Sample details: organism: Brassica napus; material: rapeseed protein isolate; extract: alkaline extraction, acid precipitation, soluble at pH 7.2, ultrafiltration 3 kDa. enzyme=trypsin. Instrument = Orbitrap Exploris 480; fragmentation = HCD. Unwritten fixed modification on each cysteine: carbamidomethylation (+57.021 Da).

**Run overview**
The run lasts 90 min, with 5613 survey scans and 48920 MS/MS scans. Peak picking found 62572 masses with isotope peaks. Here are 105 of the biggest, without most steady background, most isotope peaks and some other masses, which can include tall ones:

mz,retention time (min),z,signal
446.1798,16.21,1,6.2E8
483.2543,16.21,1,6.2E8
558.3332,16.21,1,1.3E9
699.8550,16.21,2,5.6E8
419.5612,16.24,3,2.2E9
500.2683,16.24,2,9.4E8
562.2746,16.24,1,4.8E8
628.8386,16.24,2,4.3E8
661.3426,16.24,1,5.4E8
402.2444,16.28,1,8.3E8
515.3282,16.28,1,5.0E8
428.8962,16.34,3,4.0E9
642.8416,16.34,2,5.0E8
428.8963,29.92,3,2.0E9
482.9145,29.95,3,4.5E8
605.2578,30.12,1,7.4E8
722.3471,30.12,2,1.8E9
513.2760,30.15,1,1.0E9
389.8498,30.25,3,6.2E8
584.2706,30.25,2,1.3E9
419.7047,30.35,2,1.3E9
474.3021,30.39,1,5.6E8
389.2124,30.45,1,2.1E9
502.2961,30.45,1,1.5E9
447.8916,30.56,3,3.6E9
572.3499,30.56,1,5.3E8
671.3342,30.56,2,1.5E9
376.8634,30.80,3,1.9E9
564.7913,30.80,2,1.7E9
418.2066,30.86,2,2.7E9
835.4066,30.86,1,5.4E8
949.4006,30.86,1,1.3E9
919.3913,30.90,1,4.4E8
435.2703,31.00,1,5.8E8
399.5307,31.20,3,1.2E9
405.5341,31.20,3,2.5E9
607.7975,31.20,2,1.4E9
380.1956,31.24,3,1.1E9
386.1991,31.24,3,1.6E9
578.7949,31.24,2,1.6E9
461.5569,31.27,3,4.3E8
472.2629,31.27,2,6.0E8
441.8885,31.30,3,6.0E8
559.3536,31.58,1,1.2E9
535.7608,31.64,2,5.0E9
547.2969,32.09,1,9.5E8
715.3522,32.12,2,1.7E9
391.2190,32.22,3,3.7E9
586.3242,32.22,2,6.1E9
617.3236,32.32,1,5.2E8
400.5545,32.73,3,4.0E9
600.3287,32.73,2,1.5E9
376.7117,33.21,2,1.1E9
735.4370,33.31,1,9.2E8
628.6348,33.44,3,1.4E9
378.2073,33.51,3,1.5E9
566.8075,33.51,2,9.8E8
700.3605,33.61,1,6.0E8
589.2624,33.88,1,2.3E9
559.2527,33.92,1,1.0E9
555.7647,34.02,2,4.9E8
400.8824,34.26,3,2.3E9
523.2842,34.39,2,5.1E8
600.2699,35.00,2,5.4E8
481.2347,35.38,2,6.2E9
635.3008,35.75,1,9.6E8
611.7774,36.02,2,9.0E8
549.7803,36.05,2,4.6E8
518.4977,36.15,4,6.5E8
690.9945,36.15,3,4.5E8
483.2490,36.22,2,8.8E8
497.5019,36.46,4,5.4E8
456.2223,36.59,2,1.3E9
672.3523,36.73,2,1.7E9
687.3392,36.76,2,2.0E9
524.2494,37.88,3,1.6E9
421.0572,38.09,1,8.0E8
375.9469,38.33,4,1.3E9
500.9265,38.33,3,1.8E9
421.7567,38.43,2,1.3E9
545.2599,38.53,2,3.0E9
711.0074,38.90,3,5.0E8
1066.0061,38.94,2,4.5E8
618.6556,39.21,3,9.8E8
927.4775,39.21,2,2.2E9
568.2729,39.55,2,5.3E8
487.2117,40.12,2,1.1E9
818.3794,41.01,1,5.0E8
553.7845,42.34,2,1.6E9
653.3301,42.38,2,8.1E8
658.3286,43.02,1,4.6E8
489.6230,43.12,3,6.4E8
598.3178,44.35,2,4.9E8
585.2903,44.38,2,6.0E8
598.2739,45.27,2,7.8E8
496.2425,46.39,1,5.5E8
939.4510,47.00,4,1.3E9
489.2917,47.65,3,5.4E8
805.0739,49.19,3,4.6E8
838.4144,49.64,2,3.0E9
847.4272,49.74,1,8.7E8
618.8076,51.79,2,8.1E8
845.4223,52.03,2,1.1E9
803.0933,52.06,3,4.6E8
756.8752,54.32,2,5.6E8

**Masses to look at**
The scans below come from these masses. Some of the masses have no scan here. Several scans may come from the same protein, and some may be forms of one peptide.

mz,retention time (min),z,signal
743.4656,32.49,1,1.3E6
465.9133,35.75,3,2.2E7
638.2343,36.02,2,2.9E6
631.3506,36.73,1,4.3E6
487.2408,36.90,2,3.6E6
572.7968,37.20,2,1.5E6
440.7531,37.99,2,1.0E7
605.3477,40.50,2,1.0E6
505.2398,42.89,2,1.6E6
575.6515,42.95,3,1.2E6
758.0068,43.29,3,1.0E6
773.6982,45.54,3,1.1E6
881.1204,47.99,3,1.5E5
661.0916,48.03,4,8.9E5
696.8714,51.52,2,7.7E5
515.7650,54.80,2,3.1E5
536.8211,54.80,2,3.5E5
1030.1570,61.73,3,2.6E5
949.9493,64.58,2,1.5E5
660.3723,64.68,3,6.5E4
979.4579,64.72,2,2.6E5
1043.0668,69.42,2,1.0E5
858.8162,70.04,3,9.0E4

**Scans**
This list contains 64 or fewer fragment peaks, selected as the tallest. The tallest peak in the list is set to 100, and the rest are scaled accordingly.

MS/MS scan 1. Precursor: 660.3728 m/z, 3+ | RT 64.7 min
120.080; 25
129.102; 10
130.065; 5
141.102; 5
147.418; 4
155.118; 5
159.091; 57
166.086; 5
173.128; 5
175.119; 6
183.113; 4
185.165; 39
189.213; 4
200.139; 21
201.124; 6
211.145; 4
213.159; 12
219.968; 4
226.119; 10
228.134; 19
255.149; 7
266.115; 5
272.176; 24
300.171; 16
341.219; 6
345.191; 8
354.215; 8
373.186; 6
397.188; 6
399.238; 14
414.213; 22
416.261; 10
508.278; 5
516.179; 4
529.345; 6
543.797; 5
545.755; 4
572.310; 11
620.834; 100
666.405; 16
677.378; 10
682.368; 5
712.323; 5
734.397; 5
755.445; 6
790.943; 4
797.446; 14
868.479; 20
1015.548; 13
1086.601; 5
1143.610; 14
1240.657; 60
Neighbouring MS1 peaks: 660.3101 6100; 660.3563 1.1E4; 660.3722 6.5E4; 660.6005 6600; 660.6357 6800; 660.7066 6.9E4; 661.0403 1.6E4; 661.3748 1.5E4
Peak annotations:
- 175.119: y1
- 416.261: y3
- 529.345: y4
- 666.405: y5
- 797.446: y6
- 868.479: y7
- 1015.548: y8
- 508.278: y8++
- 543.797: y9++
- 1143.610: y10
- 572.310: y10++
- 1240.657: y11
- 620.834: y11++
- 677.378: y12++
- 734.397: y13++
- 790.943: y14++
- 213.159: b2
- 399.238: b3
- 185.165: a2
- 200.139: int LN-CO
- 211.145: int LP
- 226.119: int PGA
- 228.134: int LN
- 272.176: int IW-CO
- 300.171: int IW
- 341.219: int LNL
- 373.186: int PGAF
- 414.213: int WLN
- 120.080: Imm-F
- 159.091: Imm-W
Plausible peptides:
1. VIWLNLPGAFAMHIIQR, almost certain, 99%
From: VOC domain-containing protein (HID58_059399, A0ABQ7ZT25)

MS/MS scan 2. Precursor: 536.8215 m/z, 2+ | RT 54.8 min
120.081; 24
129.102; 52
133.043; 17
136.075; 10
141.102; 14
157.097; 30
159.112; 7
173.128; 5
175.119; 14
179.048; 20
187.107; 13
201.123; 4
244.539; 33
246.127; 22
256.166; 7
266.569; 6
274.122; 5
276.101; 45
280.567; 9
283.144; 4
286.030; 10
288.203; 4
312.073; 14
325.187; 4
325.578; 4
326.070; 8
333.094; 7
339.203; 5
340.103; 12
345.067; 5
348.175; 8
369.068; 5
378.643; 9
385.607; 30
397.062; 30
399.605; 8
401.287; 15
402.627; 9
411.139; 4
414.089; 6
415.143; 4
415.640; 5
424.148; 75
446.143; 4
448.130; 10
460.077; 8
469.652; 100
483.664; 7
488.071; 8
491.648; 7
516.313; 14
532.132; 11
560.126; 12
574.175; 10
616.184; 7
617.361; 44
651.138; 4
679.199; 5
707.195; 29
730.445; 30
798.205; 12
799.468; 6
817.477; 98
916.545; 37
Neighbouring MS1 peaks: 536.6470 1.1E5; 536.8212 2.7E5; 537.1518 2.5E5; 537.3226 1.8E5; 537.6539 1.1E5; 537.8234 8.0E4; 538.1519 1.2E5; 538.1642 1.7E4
Peak annotations:
- 175.119: y1
- 288.203: y2
- 401.287: y3
- 516.313: y4
- 617.361: y5
- 730.445: y6
- 817.477: y7
- 916.545: y8
- 157.097: b2
- 256.166: b3
- 799.468: y7-H2O
- 325.187: b4-H2O
- 129.102: a2
Plausible peptides:
1. GVVSLTDIIR, almost certain, 99%
From: CBS domain-containing protein (HID58_021587, A0ABQ8CWW3)

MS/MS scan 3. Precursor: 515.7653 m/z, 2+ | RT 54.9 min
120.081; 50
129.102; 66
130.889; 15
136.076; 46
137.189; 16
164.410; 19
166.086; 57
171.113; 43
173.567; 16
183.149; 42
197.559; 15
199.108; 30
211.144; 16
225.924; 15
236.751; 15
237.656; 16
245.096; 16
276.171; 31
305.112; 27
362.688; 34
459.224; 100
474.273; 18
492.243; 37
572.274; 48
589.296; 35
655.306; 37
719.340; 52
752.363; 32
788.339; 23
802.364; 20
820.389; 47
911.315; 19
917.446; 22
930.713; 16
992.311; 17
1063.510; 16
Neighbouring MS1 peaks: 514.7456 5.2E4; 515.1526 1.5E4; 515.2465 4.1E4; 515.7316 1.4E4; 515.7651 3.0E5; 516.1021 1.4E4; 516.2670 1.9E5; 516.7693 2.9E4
Peak annotations:
- 166.086: y1
- 572.274: y4
- 719.340: y5
- 820.389: y6
- 917.446: y7
- 459.224: y7++
- 211.144: b2
- 183.149: a2
- 171.113: int PT-CO
- 199.108: int PT
- 276.171: int FK
- 474.273: int PTFK
- 492.243: int TFKD
- 589.296: int PTFKD
- 752.363: int PTFKDY
- 120.081: Imm-F
- 136.076: Imm-Y
Plausible peptides:
1. LPTFKDYF, highly likely, 90%
From: BnaAnng17910D protein (BnaAnng17910D, A0A078J5Y2)

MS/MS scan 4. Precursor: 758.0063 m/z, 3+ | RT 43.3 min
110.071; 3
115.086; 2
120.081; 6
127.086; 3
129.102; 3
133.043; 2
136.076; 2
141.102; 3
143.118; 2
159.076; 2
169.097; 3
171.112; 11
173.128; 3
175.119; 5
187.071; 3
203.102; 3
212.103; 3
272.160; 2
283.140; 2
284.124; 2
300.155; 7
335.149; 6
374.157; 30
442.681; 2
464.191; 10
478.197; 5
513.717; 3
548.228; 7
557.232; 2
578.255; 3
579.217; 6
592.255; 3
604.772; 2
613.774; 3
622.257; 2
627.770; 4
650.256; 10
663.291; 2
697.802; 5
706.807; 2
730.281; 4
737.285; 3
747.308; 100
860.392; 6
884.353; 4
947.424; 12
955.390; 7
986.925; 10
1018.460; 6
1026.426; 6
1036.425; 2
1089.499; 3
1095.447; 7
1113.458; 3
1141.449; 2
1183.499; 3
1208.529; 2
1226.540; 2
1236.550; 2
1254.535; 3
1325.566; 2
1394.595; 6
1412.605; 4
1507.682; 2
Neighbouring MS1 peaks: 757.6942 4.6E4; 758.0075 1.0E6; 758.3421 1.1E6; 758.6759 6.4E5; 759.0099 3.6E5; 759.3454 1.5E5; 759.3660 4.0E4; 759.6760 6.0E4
Peak annotations:
- 175.119: y1
- 335.149: y2
- 464.191: y3
- 579.217: y4
- 650.256: y5
- 747.308: y6
- 374.157: y6++
- 860.392: y7
- 947.424: y8
- 1018.460: y9
- 1089.499: y10
- 986.925: y18++
- 171.112: b2
- 300.155: b3
- 1036.425: b10
- 1183.499: b11
- 592.255: b11++
- 1254.535: b12
- 627.770: b12++
- 1325.566: b13
- 663.291: b13++
- 1412.605: b14
- 706.807: b14++
- 730.281: y6-NH3
- 1394.595: b14-H2O
- 697.802: b14-H2O++
- 1507.682: b15-H2O
- 143.118: a2
- 272.160: a3
- 1226.540: a12
- 141.102: int PA-CO
- 159.076: int AS
- 169.097: int PA
- 187.071: int GE
- 283.140: int PGQ
- 284.124: int GEP
- 622.257: int PGQSHD
- 110.071: Imm-H
- 120.081: Imm-F
- 133.043: Imm-C(cam)
Plausible peptides:
1. LGEPGQSHDDFAASLPADECR, almost certain, 99%
From: ADF-H domain-containing protein (HID58_045869, A0ABQ8AW75)

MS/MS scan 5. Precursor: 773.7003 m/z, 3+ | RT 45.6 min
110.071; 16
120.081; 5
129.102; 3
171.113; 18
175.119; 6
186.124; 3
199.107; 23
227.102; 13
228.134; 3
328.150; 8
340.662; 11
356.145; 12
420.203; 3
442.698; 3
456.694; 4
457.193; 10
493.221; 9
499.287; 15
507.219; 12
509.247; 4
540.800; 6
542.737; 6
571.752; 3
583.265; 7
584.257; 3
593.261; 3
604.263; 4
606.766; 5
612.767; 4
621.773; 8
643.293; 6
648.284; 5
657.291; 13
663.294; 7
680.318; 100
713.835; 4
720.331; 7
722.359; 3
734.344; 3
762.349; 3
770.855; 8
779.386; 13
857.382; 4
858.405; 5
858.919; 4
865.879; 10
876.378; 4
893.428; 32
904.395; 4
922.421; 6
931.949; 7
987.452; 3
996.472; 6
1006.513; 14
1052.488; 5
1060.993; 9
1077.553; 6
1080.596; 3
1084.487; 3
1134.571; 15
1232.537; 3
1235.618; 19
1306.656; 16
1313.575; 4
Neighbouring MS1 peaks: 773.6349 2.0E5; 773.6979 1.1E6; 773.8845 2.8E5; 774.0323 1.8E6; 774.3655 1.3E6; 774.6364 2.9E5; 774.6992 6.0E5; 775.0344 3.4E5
Peak annotations:
- 175.119: y1
- 420.203: y3
- 583.265: y4
- 680.318: y5
- 340.662: y5++
- 779.386: y6
- 893.428: y7
- 1006.513: y8
- 1077.553: y9
- 1134.571: y10
- 1235.618: y11
- 1306.656: y12
- 722.359: y13++
- 931.949: y17++
- 996.472: y18++
- 1060.993: y19++
- 199.107: b2
- 328.150: b3
- 457.193: b4
- 604.263: b5
- 876.378: b8
- 507.219: b9++
- 542.737: b10++
- 593.261: b11++
- 621.773: b12++
- 1313.575: b13
- 657.291: b13++
- 713.835: b14++
- 770.855: b15++
- 663.294: y5-NH3
- 1052.488: y19-NH3++
- 584.257: b11-H2O++
- 612.767: b12-H2O++
- 648.284: b13-H2O++
- 171.113: a2
- 227.102: int PE
- 228.134: int IN
- 356.145: int PEE
- 110.071: Imm-H
- 120.081: Imm-F
Plausible peptides:
1. TPEEFSQGHATGAINVPYMNR, almost certain, 99%
From: hypothetical protein (DARMORV10_C09P12100.1, A0A816IW70)

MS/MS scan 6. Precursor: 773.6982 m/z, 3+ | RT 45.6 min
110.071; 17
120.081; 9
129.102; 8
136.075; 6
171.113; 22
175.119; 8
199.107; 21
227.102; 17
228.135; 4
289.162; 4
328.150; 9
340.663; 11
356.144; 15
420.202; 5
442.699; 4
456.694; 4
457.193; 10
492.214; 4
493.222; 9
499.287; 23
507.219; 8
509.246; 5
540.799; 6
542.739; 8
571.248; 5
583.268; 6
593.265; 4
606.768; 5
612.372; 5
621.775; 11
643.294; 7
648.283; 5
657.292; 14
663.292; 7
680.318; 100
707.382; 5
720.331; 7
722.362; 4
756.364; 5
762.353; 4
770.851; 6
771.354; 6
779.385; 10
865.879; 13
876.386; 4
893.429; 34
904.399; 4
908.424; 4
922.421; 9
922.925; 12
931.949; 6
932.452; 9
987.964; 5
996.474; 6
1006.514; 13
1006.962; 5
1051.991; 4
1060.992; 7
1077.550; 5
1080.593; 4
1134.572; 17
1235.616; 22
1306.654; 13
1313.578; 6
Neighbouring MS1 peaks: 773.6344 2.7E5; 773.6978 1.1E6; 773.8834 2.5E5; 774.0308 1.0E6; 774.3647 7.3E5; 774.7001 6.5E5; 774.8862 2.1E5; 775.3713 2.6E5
The same precursor as scan 5 and at about the same time. The peaks in common include that scan's y9, y10, y11, y12, y13++, y17++, y18++ and y19++.
Peak annotations:
- 175.119: y1
- 289.162: y2
- 420.202: y3
- 583.268: y4
- 680.318: y5
- 340.663: y5++
- 779.385: y6
- 893.429: y7
- 1006.514: y8
- 1077.550: y9
- 1134.572: y10
- 1235.616: y11
- 1306.654: y12
- 722.362: y13++
- 931.949: y17++
- 996.474: y18++
- 1060.992: y19++
- 199.107: b2
- 328.150: b3
- 457.193: b4
- 507.219: b9++
- 542.739: b10++
- 593.265: b11++
- 621.775: b12++
- 1313.578: b13
- 657.292: b13++
- 770.851: b15++
- 663.292: y5-NH3
- 762.353: y6-NH3
- 987.964: y18-NH3++
- 1051.991: y19-H2O++
- 648.283: b13-H2O++
- 1006.962: b19-H2O++
- 171.113: a2
- 227.102: int PE
- 228.135: int IN
- 356.144: int PEE
- 110.071: Imm-H
- 120.081: Imm-F
- 136.075: Imm-Y
- 771.354: b15++ isotope
- 932.452: y17++ isotope
Plausible peptides:
1. TPEEFSQGHATGAINVPYMNR, almost certain, 99%
From: hypothetical protein (DARMORV10_C09P12100.1, A0A816IW70)

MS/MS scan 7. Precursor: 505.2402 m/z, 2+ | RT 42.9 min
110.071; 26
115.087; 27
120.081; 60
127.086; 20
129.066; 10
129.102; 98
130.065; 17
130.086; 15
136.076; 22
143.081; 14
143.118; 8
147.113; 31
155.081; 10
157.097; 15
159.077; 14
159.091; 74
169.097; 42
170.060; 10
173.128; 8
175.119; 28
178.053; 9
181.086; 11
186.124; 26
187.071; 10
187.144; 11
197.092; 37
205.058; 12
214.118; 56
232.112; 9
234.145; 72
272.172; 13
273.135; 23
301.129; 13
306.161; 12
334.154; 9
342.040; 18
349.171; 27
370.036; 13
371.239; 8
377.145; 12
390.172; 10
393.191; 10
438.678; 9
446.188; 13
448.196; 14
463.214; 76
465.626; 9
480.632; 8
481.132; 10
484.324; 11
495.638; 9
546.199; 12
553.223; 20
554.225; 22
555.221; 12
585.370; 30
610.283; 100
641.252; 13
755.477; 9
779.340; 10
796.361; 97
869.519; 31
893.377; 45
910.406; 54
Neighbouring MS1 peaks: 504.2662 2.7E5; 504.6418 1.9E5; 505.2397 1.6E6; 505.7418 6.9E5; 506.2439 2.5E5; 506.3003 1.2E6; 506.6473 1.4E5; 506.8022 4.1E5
Peak annotations:
- 147.113: y1
- 234.145: y2
- 349.171: y3
- 463.214: y4
- 232.112: y4++
- 610.283: y5
- 796.361: y6
- 910.406: y7
- 214.118: b2
- 129.102: y1-H2O
- 130.086: y1-NH3
- 446.188: y4-NH3
- 779.340: y6-NH3
- 390.172: y6-NH3++
- 893.377: y7-NH3
- 197.092: b2-NH3
- 186.124: a2
- 273.135: int NW-CO
- 301.129: int NW
- 306.161: int WF-CO
- 334.154: int WF
- 377.145: int FND
- 448.196: int NWF
- 120.081: Imm-F
- 159.091: Imm-W
Plausible peptides:
1. VNWFNDSK, almost certain, 99%
From: hypothetical protein (DARMORV10_C01P03000.1, A0A816R082)

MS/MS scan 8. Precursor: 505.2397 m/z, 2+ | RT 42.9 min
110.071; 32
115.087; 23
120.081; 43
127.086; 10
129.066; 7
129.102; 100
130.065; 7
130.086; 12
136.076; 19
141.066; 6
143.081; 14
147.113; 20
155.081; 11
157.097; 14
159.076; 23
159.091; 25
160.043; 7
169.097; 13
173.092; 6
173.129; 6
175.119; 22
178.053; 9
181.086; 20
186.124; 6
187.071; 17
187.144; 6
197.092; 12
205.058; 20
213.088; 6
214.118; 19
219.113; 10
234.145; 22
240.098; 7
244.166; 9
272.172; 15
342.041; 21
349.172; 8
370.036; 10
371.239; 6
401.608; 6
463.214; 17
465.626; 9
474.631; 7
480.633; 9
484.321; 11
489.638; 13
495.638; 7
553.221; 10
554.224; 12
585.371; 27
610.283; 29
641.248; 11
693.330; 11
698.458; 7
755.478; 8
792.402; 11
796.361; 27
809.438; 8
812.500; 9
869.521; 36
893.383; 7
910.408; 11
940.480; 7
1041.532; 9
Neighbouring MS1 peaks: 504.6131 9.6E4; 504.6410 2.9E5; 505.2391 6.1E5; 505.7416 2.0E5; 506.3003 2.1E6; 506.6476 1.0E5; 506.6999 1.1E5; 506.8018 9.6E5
Same precursor as scan 7 and at about the same time. Recurring here: scan 7's b2, y1, y2, y3, y4, y5, y6 and y7.
Peak annotations:
- 147.113: y1
- 234.145: y2
- 349.172: y3
- 463.214: y4
- 610.283: y5
- 796.361: y6
- 910.408: y7
- 214.118: b2
- 129.102: y1-H2O
- 130.086: y1-NH3
- 893.383: y7-NH3
- 197.092: b2-NH3
- 186.124: a2
- 120.081: Imm-F
- 159.091: Imm-W
Plausible peptides:
1. VNWFNDSK, almost certain, 99%
From: hypothetical protein (DARMORV10_C01P03000.1, A0A816R082)

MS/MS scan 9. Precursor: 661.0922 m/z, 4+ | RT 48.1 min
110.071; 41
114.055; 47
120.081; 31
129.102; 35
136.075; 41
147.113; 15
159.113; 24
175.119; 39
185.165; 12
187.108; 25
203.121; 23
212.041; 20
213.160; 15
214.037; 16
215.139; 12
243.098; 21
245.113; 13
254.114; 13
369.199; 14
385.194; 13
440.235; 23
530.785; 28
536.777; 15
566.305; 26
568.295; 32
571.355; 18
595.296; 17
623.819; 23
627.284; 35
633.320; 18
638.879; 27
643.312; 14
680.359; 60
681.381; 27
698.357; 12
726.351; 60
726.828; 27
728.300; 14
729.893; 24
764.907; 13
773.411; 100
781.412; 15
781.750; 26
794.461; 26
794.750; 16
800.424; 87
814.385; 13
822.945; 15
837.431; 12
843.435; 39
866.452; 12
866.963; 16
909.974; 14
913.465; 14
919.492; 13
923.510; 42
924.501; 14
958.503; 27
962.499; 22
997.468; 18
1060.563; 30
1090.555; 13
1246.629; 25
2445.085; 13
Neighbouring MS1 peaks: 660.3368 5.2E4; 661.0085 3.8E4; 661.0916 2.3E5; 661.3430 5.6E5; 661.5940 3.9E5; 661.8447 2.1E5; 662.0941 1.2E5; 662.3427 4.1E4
Peak annotations:
- 175.119: y1
- 369.199: y3
- 440.235: y4
- 568.295: y5
- 681.381: y6
- 794.461: y7
- 923.510: y8
- 1060.563: y9
- 530.785: y9++
- 566.305: y10++
- 1246.629: y11
- 623.819: y11++
- 680.359: y12++
- 729.893: y13++
- 773.411: y14++
- 822.945: y15++
- 866.452: y16++
- 909.974: y17++
- 958.503: y18++
- 781.412: y22+++
- 800.424: y23+++
- 843.435: y24+++
- 114.055: b1
- 243.098: b2
- 627.284: b6
- 726.351: b7
- 997.468: b10
- 698.357: b14++
- 159.113: int SV-CO
- 185.165: int VI-CO
- 187.108: int SV
- 213.160: int VI
- 385.194: int GGNR
- 110.071: Imm-H
- 781.750: y22+++ isotope
Plausible peptides:
1. [+42.0106]-AEGGNRVPSSVSVIDAHELLQAGHR, almost certain, 99%
From: hypothetical protein (DARMORV10_C09P12100.1, A0A816IW70)

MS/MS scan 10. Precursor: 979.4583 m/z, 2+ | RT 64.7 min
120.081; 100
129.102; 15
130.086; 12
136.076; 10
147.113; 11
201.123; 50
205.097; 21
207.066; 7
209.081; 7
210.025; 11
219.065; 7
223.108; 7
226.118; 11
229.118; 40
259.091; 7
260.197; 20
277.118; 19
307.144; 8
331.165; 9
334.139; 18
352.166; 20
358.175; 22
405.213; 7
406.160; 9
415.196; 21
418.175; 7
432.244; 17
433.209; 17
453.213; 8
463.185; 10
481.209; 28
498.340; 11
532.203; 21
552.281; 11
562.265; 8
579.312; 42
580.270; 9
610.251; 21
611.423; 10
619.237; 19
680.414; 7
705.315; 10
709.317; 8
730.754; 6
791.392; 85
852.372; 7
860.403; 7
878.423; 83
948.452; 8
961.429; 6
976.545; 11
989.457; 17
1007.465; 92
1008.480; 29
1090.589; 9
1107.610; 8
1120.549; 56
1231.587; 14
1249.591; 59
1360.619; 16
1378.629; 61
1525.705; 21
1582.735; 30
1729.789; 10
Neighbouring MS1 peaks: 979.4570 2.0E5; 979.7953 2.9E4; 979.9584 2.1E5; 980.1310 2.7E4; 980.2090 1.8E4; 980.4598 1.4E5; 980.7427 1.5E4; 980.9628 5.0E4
Peak annotations:
- 147.113: y1
- 260.197: y2
- 432.244: y4
- 579.312: y5
- 791.392: y7
- 878.423: y8
- 1007.465: y9
- 1120.549: y10
- 1249.591: y11
- 1378.629: y12
- 1525.705: y13
- 1582.735: y14
- 1729.789: y15
- 229.118: b2
- 433.209: b4
- 580.270: b5
- 709.317: b6
- 129.102: y1-H2O
- 130.086: y1-NH3
- 989.457: y9-H2O
- 1231.587: y11-H2O
- 1360.619: y12-H2O
- 358.175: b3-H2O
- 415.196: b4-H2O
- 562.265: b5-H2O
- 201.123: a2
- 405.213: a4
- 552.281: a5
- 205.097: int FG
- 259.091: int EE
- 277.118: int FE
- 334.139: int GFE
- 352.166: int FGF
- 406.160: int FEE
- 463.185: int GFEE
- 481.209: int FGFE
- 532.203: int PDFGD
- 120.081: Imm-F
Plausible peptides:
1. EVFGFEEIESPDFGDLK, almost certain, 99%
From: VOC domain-containing protein (HID58_059399, A0ABQ7ZT25)

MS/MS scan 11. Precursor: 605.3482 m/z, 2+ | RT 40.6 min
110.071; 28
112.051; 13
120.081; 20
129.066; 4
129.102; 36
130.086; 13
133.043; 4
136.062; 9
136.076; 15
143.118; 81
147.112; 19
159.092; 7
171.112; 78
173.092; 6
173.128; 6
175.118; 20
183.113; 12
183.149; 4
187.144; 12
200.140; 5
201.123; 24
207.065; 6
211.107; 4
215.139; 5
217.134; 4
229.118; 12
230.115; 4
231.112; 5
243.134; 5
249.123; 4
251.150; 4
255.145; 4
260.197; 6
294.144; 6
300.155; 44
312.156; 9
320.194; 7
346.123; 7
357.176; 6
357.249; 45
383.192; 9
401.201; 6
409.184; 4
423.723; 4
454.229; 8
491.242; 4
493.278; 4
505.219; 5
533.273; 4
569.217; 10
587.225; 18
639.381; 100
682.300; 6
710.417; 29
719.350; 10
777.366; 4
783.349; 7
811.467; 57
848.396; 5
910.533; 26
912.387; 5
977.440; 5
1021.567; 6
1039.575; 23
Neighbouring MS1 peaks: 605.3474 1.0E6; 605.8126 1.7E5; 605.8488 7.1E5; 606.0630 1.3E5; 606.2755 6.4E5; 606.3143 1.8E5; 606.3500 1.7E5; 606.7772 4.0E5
Peak annotations:
- 147.112: y1
- 260.197: y2
- 357.249: y3
- 639.381: y7
- 320.194: y7++
- 710.417: y8
- 811.467: y9
- 910.533: y10
- 1039.575: y11
- 171.112: b2
- 300.155: b3
- 129.102: y1-H2O
- 130.086: y1-NH3
- 1021.567: y11-H2O
- 143.118: a2
- 129.066: int GA
- 173.092: int TA
- 173.128: int VT-CO
- 183.113: int VT-H2O
- 201.123: int VT
- 211.107: int VE-H2O
- 229.118: int VE
- 401.201: int EVTA
- 493.278: int PGGAPL
Plausible peptides:
1. AVEVTAPGGAPLK, almost certain, 99%
From: hypothetical protein (DARMORV10_C01P03000.1, A0A816R082)

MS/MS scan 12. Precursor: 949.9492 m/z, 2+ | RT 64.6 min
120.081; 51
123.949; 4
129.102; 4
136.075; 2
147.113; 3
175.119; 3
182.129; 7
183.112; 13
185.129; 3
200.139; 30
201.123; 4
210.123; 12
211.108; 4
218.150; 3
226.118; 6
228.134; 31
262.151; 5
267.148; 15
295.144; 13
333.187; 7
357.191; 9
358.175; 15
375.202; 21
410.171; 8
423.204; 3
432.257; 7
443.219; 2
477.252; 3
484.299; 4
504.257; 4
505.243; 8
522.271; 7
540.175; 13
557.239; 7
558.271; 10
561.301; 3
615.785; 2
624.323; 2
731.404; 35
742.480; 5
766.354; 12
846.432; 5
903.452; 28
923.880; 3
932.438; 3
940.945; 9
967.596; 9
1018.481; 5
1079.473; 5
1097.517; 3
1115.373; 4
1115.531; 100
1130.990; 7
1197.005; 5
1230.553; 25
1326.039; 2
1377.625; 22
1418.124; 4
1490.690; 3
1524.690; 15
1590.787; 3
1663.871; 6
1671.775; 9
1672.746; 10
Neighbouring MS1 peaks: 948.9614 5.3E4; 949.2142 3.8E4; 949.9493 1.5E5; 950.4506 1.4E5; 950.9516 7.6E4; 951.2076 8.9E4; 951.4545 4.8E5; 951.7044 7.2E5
Peak annotations:
- 175.119: y1
- 262.151: y2
- 333.187: y3
- 432.257: y4
- 561.301: y5
- 731.404: y7
- 846.432: y8
- 903.452: y9
- 1018.481: y10
- 1115.531: y11
- 558.271: y11++
- 1230.553: y12
- 615.785: y12++
- 1377.625: y13
- 1524.690: y14
- 1671.775: y15
- 228.134: b2
- 375.202: b3
- 522.271: b4
- 1097.517: y11-H2O
- 210.123: b2-H2O
- 211.108: b2-NH3
- 357.191: b3-H2O
- 358.175: b3-NH3
- 504.257: b4-H2O
- 505.243: b4-NH3
- 766.354: b6-H2O
- 200.139: a2
- 940.945: precursor-H2O++
- 267.148: int FF-CO
- 295.144: int FF
- 410.171: int FFD
- 557.239: int FFFD
- 120.081: Imm-F
Plausible peptides:
1. QVFFFDPDGN[+0.9840]GLEVASR, almost certain, 99%
From: VOC domain-containing protein (HID58_059399, A0ABQ7ZT25)

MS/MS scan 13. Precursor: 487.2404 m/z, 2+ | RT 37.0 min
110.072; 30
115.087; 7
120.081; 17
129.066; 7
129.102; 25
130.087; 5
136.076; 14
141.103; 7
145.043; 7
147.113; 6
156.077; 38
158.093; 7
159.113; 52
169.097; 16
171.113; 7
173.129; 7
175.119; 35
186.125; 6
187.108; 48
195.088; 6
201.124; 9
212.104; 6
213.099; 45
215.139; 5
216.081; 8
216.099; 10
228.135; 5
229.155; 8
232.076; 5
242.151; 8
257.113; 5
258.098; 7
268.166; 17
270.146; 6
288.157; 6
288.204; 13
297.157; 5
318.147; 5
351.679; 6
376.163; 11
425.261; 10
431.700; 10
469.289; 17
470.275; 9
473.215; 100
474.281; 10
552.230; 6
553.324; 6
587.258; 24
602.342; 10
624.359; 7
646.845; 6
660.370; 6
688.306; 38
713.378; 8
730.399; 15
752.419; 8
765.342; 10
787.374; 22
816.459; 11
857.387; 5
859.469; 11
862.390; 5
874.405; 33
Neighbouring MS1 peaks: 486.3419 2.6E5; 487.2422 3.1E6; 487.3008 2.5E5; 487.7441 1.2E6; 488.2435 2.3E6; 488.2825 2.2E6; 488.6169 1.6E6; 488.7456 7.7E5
Peak annotations:
- 156.077: y1
- 213.099: y2
- 376.163: y3
- 473.215: y4
- 587.258: y5
- 688.306: y6
- 787.374: y7
- 874.405: y8
- 187.108: b2
- 195.088: y2-H2O
- 857.387: y8-NH3
- 169.097: b2-H2O
- 268.166: b3-H2O
- 159.113: a2
- 173.129: int VT-CO
- 201.124: int VT
- 212.104: int NP
- 216.099: int TN
- 270.146: int SVT-H2O
- 288.157: int SVT
- 318.147: int PYG
- 110.072: Imm-H
- 136.076: Imm-Y
Plausible peptides:
1. VSVTNPYGH, almost certain, 99%
From: BnaAnng17910D protein (BnaAnng17910D, A0A078J5Y2)

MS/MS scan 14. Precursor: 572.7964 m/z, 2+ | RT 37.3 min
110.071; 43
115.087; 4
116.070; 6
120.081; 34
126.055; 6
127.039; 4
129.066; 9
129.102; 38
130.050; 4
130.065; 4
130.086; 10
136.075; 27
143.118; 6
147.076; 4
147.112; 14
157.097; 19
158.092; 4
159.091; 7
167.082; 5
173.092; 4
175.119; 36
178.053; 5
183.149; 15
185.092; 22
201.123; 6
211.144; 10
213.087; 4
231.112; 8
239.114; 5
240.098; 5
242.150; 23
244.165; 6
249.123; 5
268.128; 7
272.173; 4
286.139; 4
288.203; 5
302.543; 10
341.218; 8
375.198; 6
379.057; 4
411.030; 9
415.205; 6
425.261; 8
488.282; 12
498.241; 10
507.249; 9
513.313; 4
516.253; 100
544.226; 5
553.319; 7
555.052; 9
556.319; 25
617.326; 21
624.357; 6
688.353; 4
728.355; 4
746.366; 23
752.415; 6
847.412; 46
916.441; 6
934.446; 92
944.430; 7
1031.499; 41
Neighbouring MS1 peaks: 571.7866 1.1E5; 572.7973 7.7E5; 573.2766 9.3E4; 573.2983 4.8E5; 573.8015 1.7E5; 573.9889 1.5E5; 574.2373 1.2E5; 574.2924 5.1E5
Peak annotations:
- 175.119: y1
- 375.198: y3
- 488.282: y4
- 617.326: y5
- 746.366: y6
- 847.412: y7
- 934.446: y8
- 1031.499: y9
- 516.253: y9++
- 211.144: b2
- 158.092: y1-NH3
- 728.355: y6-H2O
- 415.205: y7-H2O++
- 916.441: y8-H2O
- 507.249: y9-H2O++
- 183.149: a2
- 157.097: int PS-CO
- 167.082: int PS-H2O
- 185.092: int PS
- 268.128: int PST-H2O
- 286.139: int PST
- 544.226: int PSTEE
Plausible peptides:
1. IPSTEEIAER, almost certain, 99%
From: 5-methyltetrahydropteroyltriglutamate--homocysteine S-methyltransferase (DARMORV10_C02P09490.1, A0A816JVB1)

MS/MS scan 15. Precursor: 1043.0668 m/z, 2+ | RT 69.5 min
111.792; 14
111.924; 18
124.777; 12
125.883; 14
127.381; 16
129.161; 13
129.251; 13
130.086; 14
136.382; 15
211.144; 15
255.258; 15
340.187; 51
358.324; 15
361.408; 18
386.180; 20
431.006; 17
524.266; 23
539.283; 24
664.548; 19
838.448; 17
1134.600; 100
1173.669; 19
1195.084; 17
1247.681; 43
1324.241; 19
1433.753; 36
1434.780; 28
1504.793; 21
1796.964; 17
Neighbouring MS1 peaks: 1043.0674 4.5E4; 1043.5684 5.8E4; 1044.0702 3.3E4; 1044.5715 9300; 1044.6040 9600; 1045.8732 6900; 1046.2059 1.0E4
Peak annotations:
- 524.266: y4
- 1134.600: y10
- 1247.681: y11
- 1433.753: y12
- 1504.793: y13
- 211.144: b2
- 340.187: b3
- 838.448: b7
- 130.086: y1-NH3
- 386.180: int QAW
- 539.283: int PELQA
Plausible peptides:
1. LPELQAWLPLSALEFTEK, highly likely, 90%
From: CBS domain-containing protein (HID58_021587, A0ABQ8CWW3)

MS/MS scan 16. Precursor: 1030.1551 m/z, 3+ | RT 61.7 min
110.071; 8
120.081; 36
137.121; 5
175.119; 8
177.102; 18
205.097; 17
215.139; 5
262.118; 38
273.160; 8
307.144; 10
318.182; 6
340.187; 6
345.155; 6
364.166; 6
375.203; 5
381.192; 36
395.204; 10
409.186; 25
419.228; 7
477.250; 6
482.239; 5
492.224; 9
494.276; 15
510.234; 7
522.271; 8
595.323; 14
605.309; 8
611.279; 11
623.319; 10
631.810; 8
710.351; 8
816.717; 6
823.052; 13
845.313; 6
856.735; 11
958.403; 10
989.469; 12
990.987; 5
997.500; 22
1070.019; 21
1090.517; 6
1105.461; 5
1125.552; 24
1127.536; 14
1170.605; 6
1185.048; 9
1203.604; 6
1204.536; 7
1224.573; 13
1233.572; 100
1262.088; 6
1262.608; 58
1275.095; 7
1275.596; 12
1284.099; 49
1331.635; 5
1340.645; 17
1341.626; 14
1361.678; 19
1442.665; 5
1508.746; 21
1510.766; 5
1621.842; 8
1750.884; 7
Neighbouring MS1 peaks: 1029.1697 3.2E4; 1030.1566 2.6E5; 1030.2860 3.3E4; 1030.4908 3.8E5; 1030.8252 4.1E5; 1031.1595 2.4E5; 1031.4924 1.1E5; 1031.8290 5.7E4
Peak annotations:
- 175.119: y1
- 395.204: y3
- 611.279: y5
- 710.351: y6
- 997.500: y9
- 1125.552: y10
- 1262.608: y11
- 631.810: y11++
- 1361.678: y12
- 1508.746: y13
- 1621.842: y14
- 1750.884: y15
- 990.987: y17++
- 1070.019: y19++
- 1127.536: y20++
- 1185.048: y21++
- 1233.572: y22++
- 1284.099: y23++
- 1340.645: y24++
- 205.097: b2
- 262.118: b3
- 409.186: b4
- 522.271: b5
- 623.319: b6
- 1224.573: y22-H2O++
- 1275.095: y23-H2O++
- 1275.596: y23-NH3++
- 1331.635: y24-H2O++
- 605.309: b6-H2O
- 177.102: a2
- 381.192: a4
- 494.276: a5
- 595.323: a6
- 215.139: int IT
- 318.182: int GFI
- 419.228: int GFIT
- 110.071: Imm-H
- 120.081: Imm-F
Plausible peptides:
1. GFGFITPDDGTTEELFVHQSSIVSEGYR, almost certain, 99%
From: hypothetical protein (DARMORV10_C01P03000.1, A0A816R082)

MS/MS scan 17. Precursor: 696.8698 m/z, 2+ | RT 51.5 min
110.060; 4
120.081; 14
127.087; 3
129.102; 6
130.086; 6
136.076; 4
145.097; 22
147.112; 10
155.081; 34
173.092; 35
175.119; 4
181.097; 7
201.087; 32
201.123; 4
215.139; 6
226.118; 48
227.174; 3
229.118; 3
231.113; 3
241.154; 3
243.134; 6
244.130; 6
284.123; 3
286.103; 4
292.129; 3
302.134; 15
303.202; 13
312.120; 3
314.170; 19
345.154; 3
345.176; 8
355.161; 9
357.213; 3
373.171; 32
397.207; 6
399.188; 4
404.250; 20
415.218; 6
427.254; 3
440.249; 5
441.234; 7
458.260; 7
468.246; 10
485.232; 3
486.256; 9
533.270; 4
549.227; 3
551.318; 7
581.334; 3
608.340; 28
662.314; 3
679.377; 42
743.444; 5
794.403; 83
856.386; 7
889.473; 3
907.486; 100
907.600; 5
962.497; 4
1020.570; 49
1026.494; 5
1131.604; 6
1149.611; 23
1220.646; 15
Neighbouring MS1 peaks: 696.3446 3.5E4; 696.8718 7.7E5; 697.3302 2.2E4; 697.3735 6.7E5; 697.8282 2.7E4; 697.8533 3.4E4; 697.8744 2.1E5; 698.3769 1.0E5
Peak annotations:
- 147.112: y1
- 303.202: y3
- 404.250: y4
- 551.318: y5
- 608.340: y6
- 679.377: y7
- 794.403: y8
- 907.486: y9
- 1020.570: y10
- 1149.611: y11
- 1220.646: y12
- 173.092: b2
- 244.130: b3
- 373.171: b4
- 486.256: b5
- 129.102: y1-H2O
- 130.086: y1-NH3
- 889.473: y9-H2O
- 1131.604: y11-H2O
- 155.081: b2-H2O
- 226.118: b3-H2O
- 355.161: b4-H2O
- 468.246: b5-H2O
- 581.334: b6-H2O
- 145.097: a2
- 345.176: a4
- 458.260: a5
- 201.087: int AE
- 201.123: int LD-CO
- 215.139: int EL-CO
- 227.174: int LL
- 229.118: int LD
- 243.134: int EL
- 284.123: int TAE-H2O
- 302.134: int TAE
- 314.170: int AEL
- 415.218: int TAEL
- 427.254: int AELL
- 120.081: Imm-F
Plausible peptides:
1. ATAELLDAGFTGVK, almost certain, 99%
From: hypothetical protein (DARMORV10_C09P12100.1, A0A816IW70)

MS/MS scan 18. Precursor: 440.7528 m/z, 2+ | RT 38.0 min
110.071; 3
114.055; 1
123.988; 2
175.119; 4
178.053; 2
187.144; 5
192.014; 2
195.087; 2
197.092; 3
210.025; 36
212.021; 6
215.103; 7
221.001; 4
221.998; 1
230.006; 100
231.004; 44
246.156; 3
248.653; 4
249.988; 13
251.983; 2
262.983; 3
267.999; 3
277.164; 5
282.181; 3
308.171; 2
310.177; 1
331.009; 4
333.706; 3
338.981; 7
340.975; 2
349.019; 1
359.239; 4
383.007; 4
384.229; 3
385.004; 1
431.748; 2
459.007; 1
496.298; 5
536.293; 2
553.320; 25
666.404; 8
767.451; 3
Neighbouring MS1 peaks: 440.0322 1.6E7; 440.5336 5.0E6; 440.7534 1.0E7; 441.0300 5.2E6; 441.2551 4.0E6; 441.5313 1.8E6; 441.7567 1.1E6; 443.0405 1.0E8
Peak annotations:
- 175.119: y1
- 246.156: y2
- 359.239: y3
- 496.298: y4
- 248.653: y4++
- 553.320: y5
- 277.164: y5++
- 666.404: y6
- 333.706: y6++
- 767.451: y7
- 384.229: y7++
- 114.055: b1
- 215.103: b2
- 536.293: y5-NH3
- 197.092: b2-H2O
- 310.177: b3-H2O
- 431.748: precursor-H2O++
- 308.171: int LGH
- 110.071: Imm-H
Plausible peptides:
1. [+42.0106]-ATLGHIAR, almost certain, 99%
From: VOC domain-containing protein (HID58_059399, A0ABQ7ZT25)

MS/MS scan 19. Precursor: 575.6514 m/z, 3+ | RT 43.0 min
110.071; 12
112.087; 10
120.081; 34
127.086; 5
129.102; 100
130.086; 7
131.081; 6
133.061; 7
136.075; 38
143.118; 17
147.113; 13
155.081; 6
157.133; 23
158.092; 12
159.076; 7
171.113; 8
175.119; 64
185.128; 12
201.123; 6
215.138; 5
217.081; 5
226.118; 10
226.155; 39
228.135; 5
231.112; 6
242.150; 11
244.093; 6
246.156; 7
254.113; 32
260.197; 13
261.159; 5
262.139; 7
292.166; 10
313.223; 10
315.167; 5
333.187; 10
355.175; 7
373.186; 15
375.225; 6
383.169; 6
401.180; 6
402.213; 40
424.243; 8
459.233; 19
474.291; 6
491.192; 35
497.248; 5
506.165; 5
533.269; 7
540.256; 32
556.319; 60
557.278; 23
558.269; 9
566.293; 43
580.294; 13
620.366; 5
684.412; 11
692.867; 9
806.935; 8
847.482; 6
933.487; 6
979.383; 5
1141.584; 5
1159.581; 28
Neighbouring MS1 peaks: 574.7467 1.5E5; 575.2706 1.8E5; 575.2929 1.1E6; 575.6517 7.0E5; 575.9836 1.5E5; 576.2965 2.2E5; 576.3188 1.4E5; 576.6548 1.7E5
Peak annotations:
- 147.113: y1
- 260.197: y2
- 375.225: y3
- 474.291: y4
- 933.487: y9
- 1159.581: y11
- 580.294: y11++
- 692.867: y13++
- 185.128: b2
- 242.150: b3
- 129.102: y1-H2O
- 130.086: y1-NH3
- 157.133: a2
Plausible peptides:
1. LAGVPKPEGSVTDVDLK, almost certain, 99%
From: BnaAnng17910D protein (BnaAnng17910D, A0A078J5Y2)

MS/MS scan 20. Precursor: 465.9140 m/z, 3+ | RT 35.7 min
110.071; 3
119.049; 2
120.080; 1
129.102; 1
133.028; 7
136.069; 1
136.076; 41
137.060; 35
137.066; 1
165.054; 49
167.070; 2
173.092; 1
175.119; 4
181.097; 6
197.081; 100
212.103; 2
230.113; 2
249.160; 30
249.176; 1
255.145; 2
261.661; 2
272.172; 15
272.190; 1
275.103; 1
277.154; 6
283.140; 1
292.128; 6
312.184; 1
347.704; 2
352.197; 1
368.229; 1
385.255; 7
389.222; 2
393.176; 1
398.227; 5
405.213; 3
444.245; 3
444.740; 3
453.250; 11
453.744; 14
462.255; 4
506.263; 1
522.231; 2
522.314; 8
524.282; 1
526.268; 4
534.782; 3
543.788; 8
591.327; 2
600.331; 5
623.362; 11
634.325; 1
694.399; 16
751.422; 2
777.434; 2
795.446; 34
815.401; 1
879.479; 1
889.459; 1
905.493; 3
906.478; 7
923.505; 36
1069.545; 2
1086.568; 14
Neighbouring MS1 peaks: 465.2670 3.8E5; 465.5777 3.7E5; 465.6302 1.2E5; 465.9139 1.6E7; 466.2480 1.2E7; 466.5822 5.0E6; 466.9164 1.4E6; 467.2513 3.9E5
Peak annotations: none
Plausible peptides: no peptide assigned

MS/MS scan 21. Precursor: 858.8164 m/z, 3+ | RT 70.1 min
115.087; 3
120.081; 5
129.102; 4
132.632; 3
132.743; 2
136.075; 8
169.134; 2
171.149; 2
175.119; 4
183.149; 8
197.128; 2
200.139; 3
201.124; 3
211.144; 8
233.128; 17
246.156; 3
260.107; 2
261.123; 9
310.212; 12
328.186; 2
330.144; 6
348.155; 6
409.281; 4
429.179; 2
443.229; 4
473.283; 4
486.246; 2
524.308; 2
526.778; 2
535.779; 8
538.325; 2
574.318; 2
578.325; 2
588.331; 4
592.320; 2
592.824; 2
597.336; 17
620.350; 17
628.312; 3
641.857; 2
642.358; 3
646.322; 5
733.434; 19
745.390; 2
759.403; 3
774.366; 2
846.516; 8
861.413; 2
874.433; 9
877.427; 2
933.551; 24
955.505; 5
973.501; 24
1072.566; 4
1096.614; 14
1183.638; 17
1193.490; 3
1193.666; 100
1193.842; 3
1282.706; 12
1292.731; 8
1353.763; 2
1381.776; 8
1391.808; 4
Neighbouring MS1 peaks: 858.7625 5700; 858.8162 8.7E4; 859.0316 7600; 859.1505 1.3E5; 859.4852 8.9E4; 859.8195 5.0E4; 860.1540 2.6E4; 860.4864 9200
Peak annotations:
- 175.119: y1
- 246.156: y2
- 473.283: y4
- 620.350: y5
- 733.434: y6
- 846.516: y7
- 933.551: y8
- 1096.614: y9
- 1193.666: y10
- 597.336: y10++
- 1292.731: y11
- 1391.808: y12
- 200.139: b2
- 646.322: b6
- 759.403: b7
- 874.433: b8
- 973.501: b9
- 535.779: b10++
- 1183.638: b11
- 592.320: b11++
- 1282.706: b12
- 641.857: b12++
- 1381.776: b13
- 588.331: y10-H2O++
- 429.179: b4-NH3
- 628.312: b6-H2O
- 526.778: b10-H2O++
- 169.134: int VP-CO
- 183.149: int PI-CO
- 197.128: int VP
- 201.124: int TV
- 211.144: int PI
- 233.128: int PY-CO
- 261.123: int PY
- 310.212: int VPI
- 328.186: int VLD
- 330.144: int PYS-H2O
- 348.155: int PYS
- 409.281: int VPIV
- 120.081: Imm-F
- 136.075: Imm-Y
- 592.824: b11++ isotope
- 642.358: b12++ isotope
Plausible peptides:
1. AKDMTVLDVPIVVPYSILFNLAR, almost certain, 99%
From: BnaAnng17910D protein (BnaAnng17910D, A0A078J5Y2)

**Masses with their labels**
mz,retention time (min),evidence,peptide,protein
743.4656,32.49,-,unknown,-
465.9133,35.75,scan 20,unknown,-
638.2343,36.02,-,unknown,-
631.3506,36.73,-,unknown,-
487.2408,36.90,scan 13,VSVTNPYGH,BnaAnng17910D protein (A0A078J5Y2)
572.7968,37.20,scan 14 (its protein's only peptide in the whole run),IPSTEEIAER,5-methyltetrahydropteroyltriglutamate--homocysteine S-methyltransferase (A0A816JVB1) (rests on one peptide)
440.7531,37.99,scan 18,[+42.0106]-ATLGHIAR,VOC domain-containing protein (A0ABQ7ZT25)
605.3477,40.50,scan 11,AVEVTAPGGAPLK,hypothetical protein (A0A816R082)
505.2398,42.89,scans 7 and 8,VNWFNDSK,hypothetical protein (A0A816R082)
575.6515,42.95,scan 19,LAGVPKPEGSVTDVDLK,BnaAnng17910D protein (A0A078J5Y2)
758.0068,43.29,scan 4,LGEPGQSHDDFAASLPADECR,ADF-H domain-containing protein (A0ABQ8AW75)
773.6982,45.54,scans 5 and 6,TPEEFSQGHATGAINVPYMNR,hypothetical protein (A0A816IW70)
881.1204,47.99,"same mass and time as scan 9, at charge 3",[+42.0106]-AEGGNRVPSSVSVIDAHELLQAGHR,hypothetical protein (A0A816IW70)
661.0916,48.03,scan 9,[+42.0106]-AEGGNRVPSSVSVIDAHELLQAGHR,hypothetical protein (A0A816IW70)
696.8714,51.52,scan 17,ATAELLDAGFTGVK,hypothetical protein (A0A816IW70)
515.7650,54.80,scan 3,LPTFKDYF,BnaAnng17910D protein (A0A078J5Y2)
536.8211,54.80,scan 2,GVVSLTDIIR,CBS domain-containing protein (A0ABQ8CWW3)
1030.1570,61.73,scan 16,GFGFITPDDGTTEELFVHQSSIVSEGYR,hypothetical protein (A0A816R082)
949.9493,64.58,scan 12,QVFFFDPDGN[+0.9840]GLEVASR,VOC domain-containing protein (A0ABQ7ZT25)
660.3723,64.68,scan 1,VIWLNLPGAFAMHIIQR,VOC domain-containing protein (A0ABQ7ZT25)
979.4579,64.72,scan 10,EVFGFEEIESPDFGDLK,VOC domain-containing protein (A0ABQ7ZT25)
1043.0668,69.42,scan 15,LPELQAWLPLSALEFTEK,CBS domain-containing protein (A0ABQ8CWW3)
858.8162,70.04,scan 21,AKDMTVLDVPIVVPYSILFNLAR,BnaAnng17910D protein (A0A078J5Y2)

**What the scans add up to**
- Scans 1, 10, 12 and 18: 4 peptides of VOC domain-containing protein (HID58_059399, A0ABQ7ZT25). These scans cover residues 6-13, 27-60 and 122-138 of its 141 residues.
- Scans 2 and 15: 2 peptides of CBS domain-containing protein (HID58_021587, A0ABQ8CWW3). These scans cover residues 279-296 and 339-348 of its 355 residues.
- Scans 3, 13, 19 and 21: 4 peptides of BnaAnng17910D protein (BnaAnng17910D, A0A078J5Y2). These scans cover residues 16-32, 45-53, 84-106 and 144-151 of its 151 residues.
- Scans 5, 6, 9 and 17: 3 peptides of hypothetical protein (DARMORV10_C09P12100.1, A0A816IW70). These scans cover residues 2-26, 32-52 and 93-106 of its 124 residues.
- Scans 7, 8, 11 and 16: 3 peptides of hypothetical protein (DARMORV10_C01P03000.1, A0A816R082). These scans cover residues 15-50 and 72-84 of its 280 residues.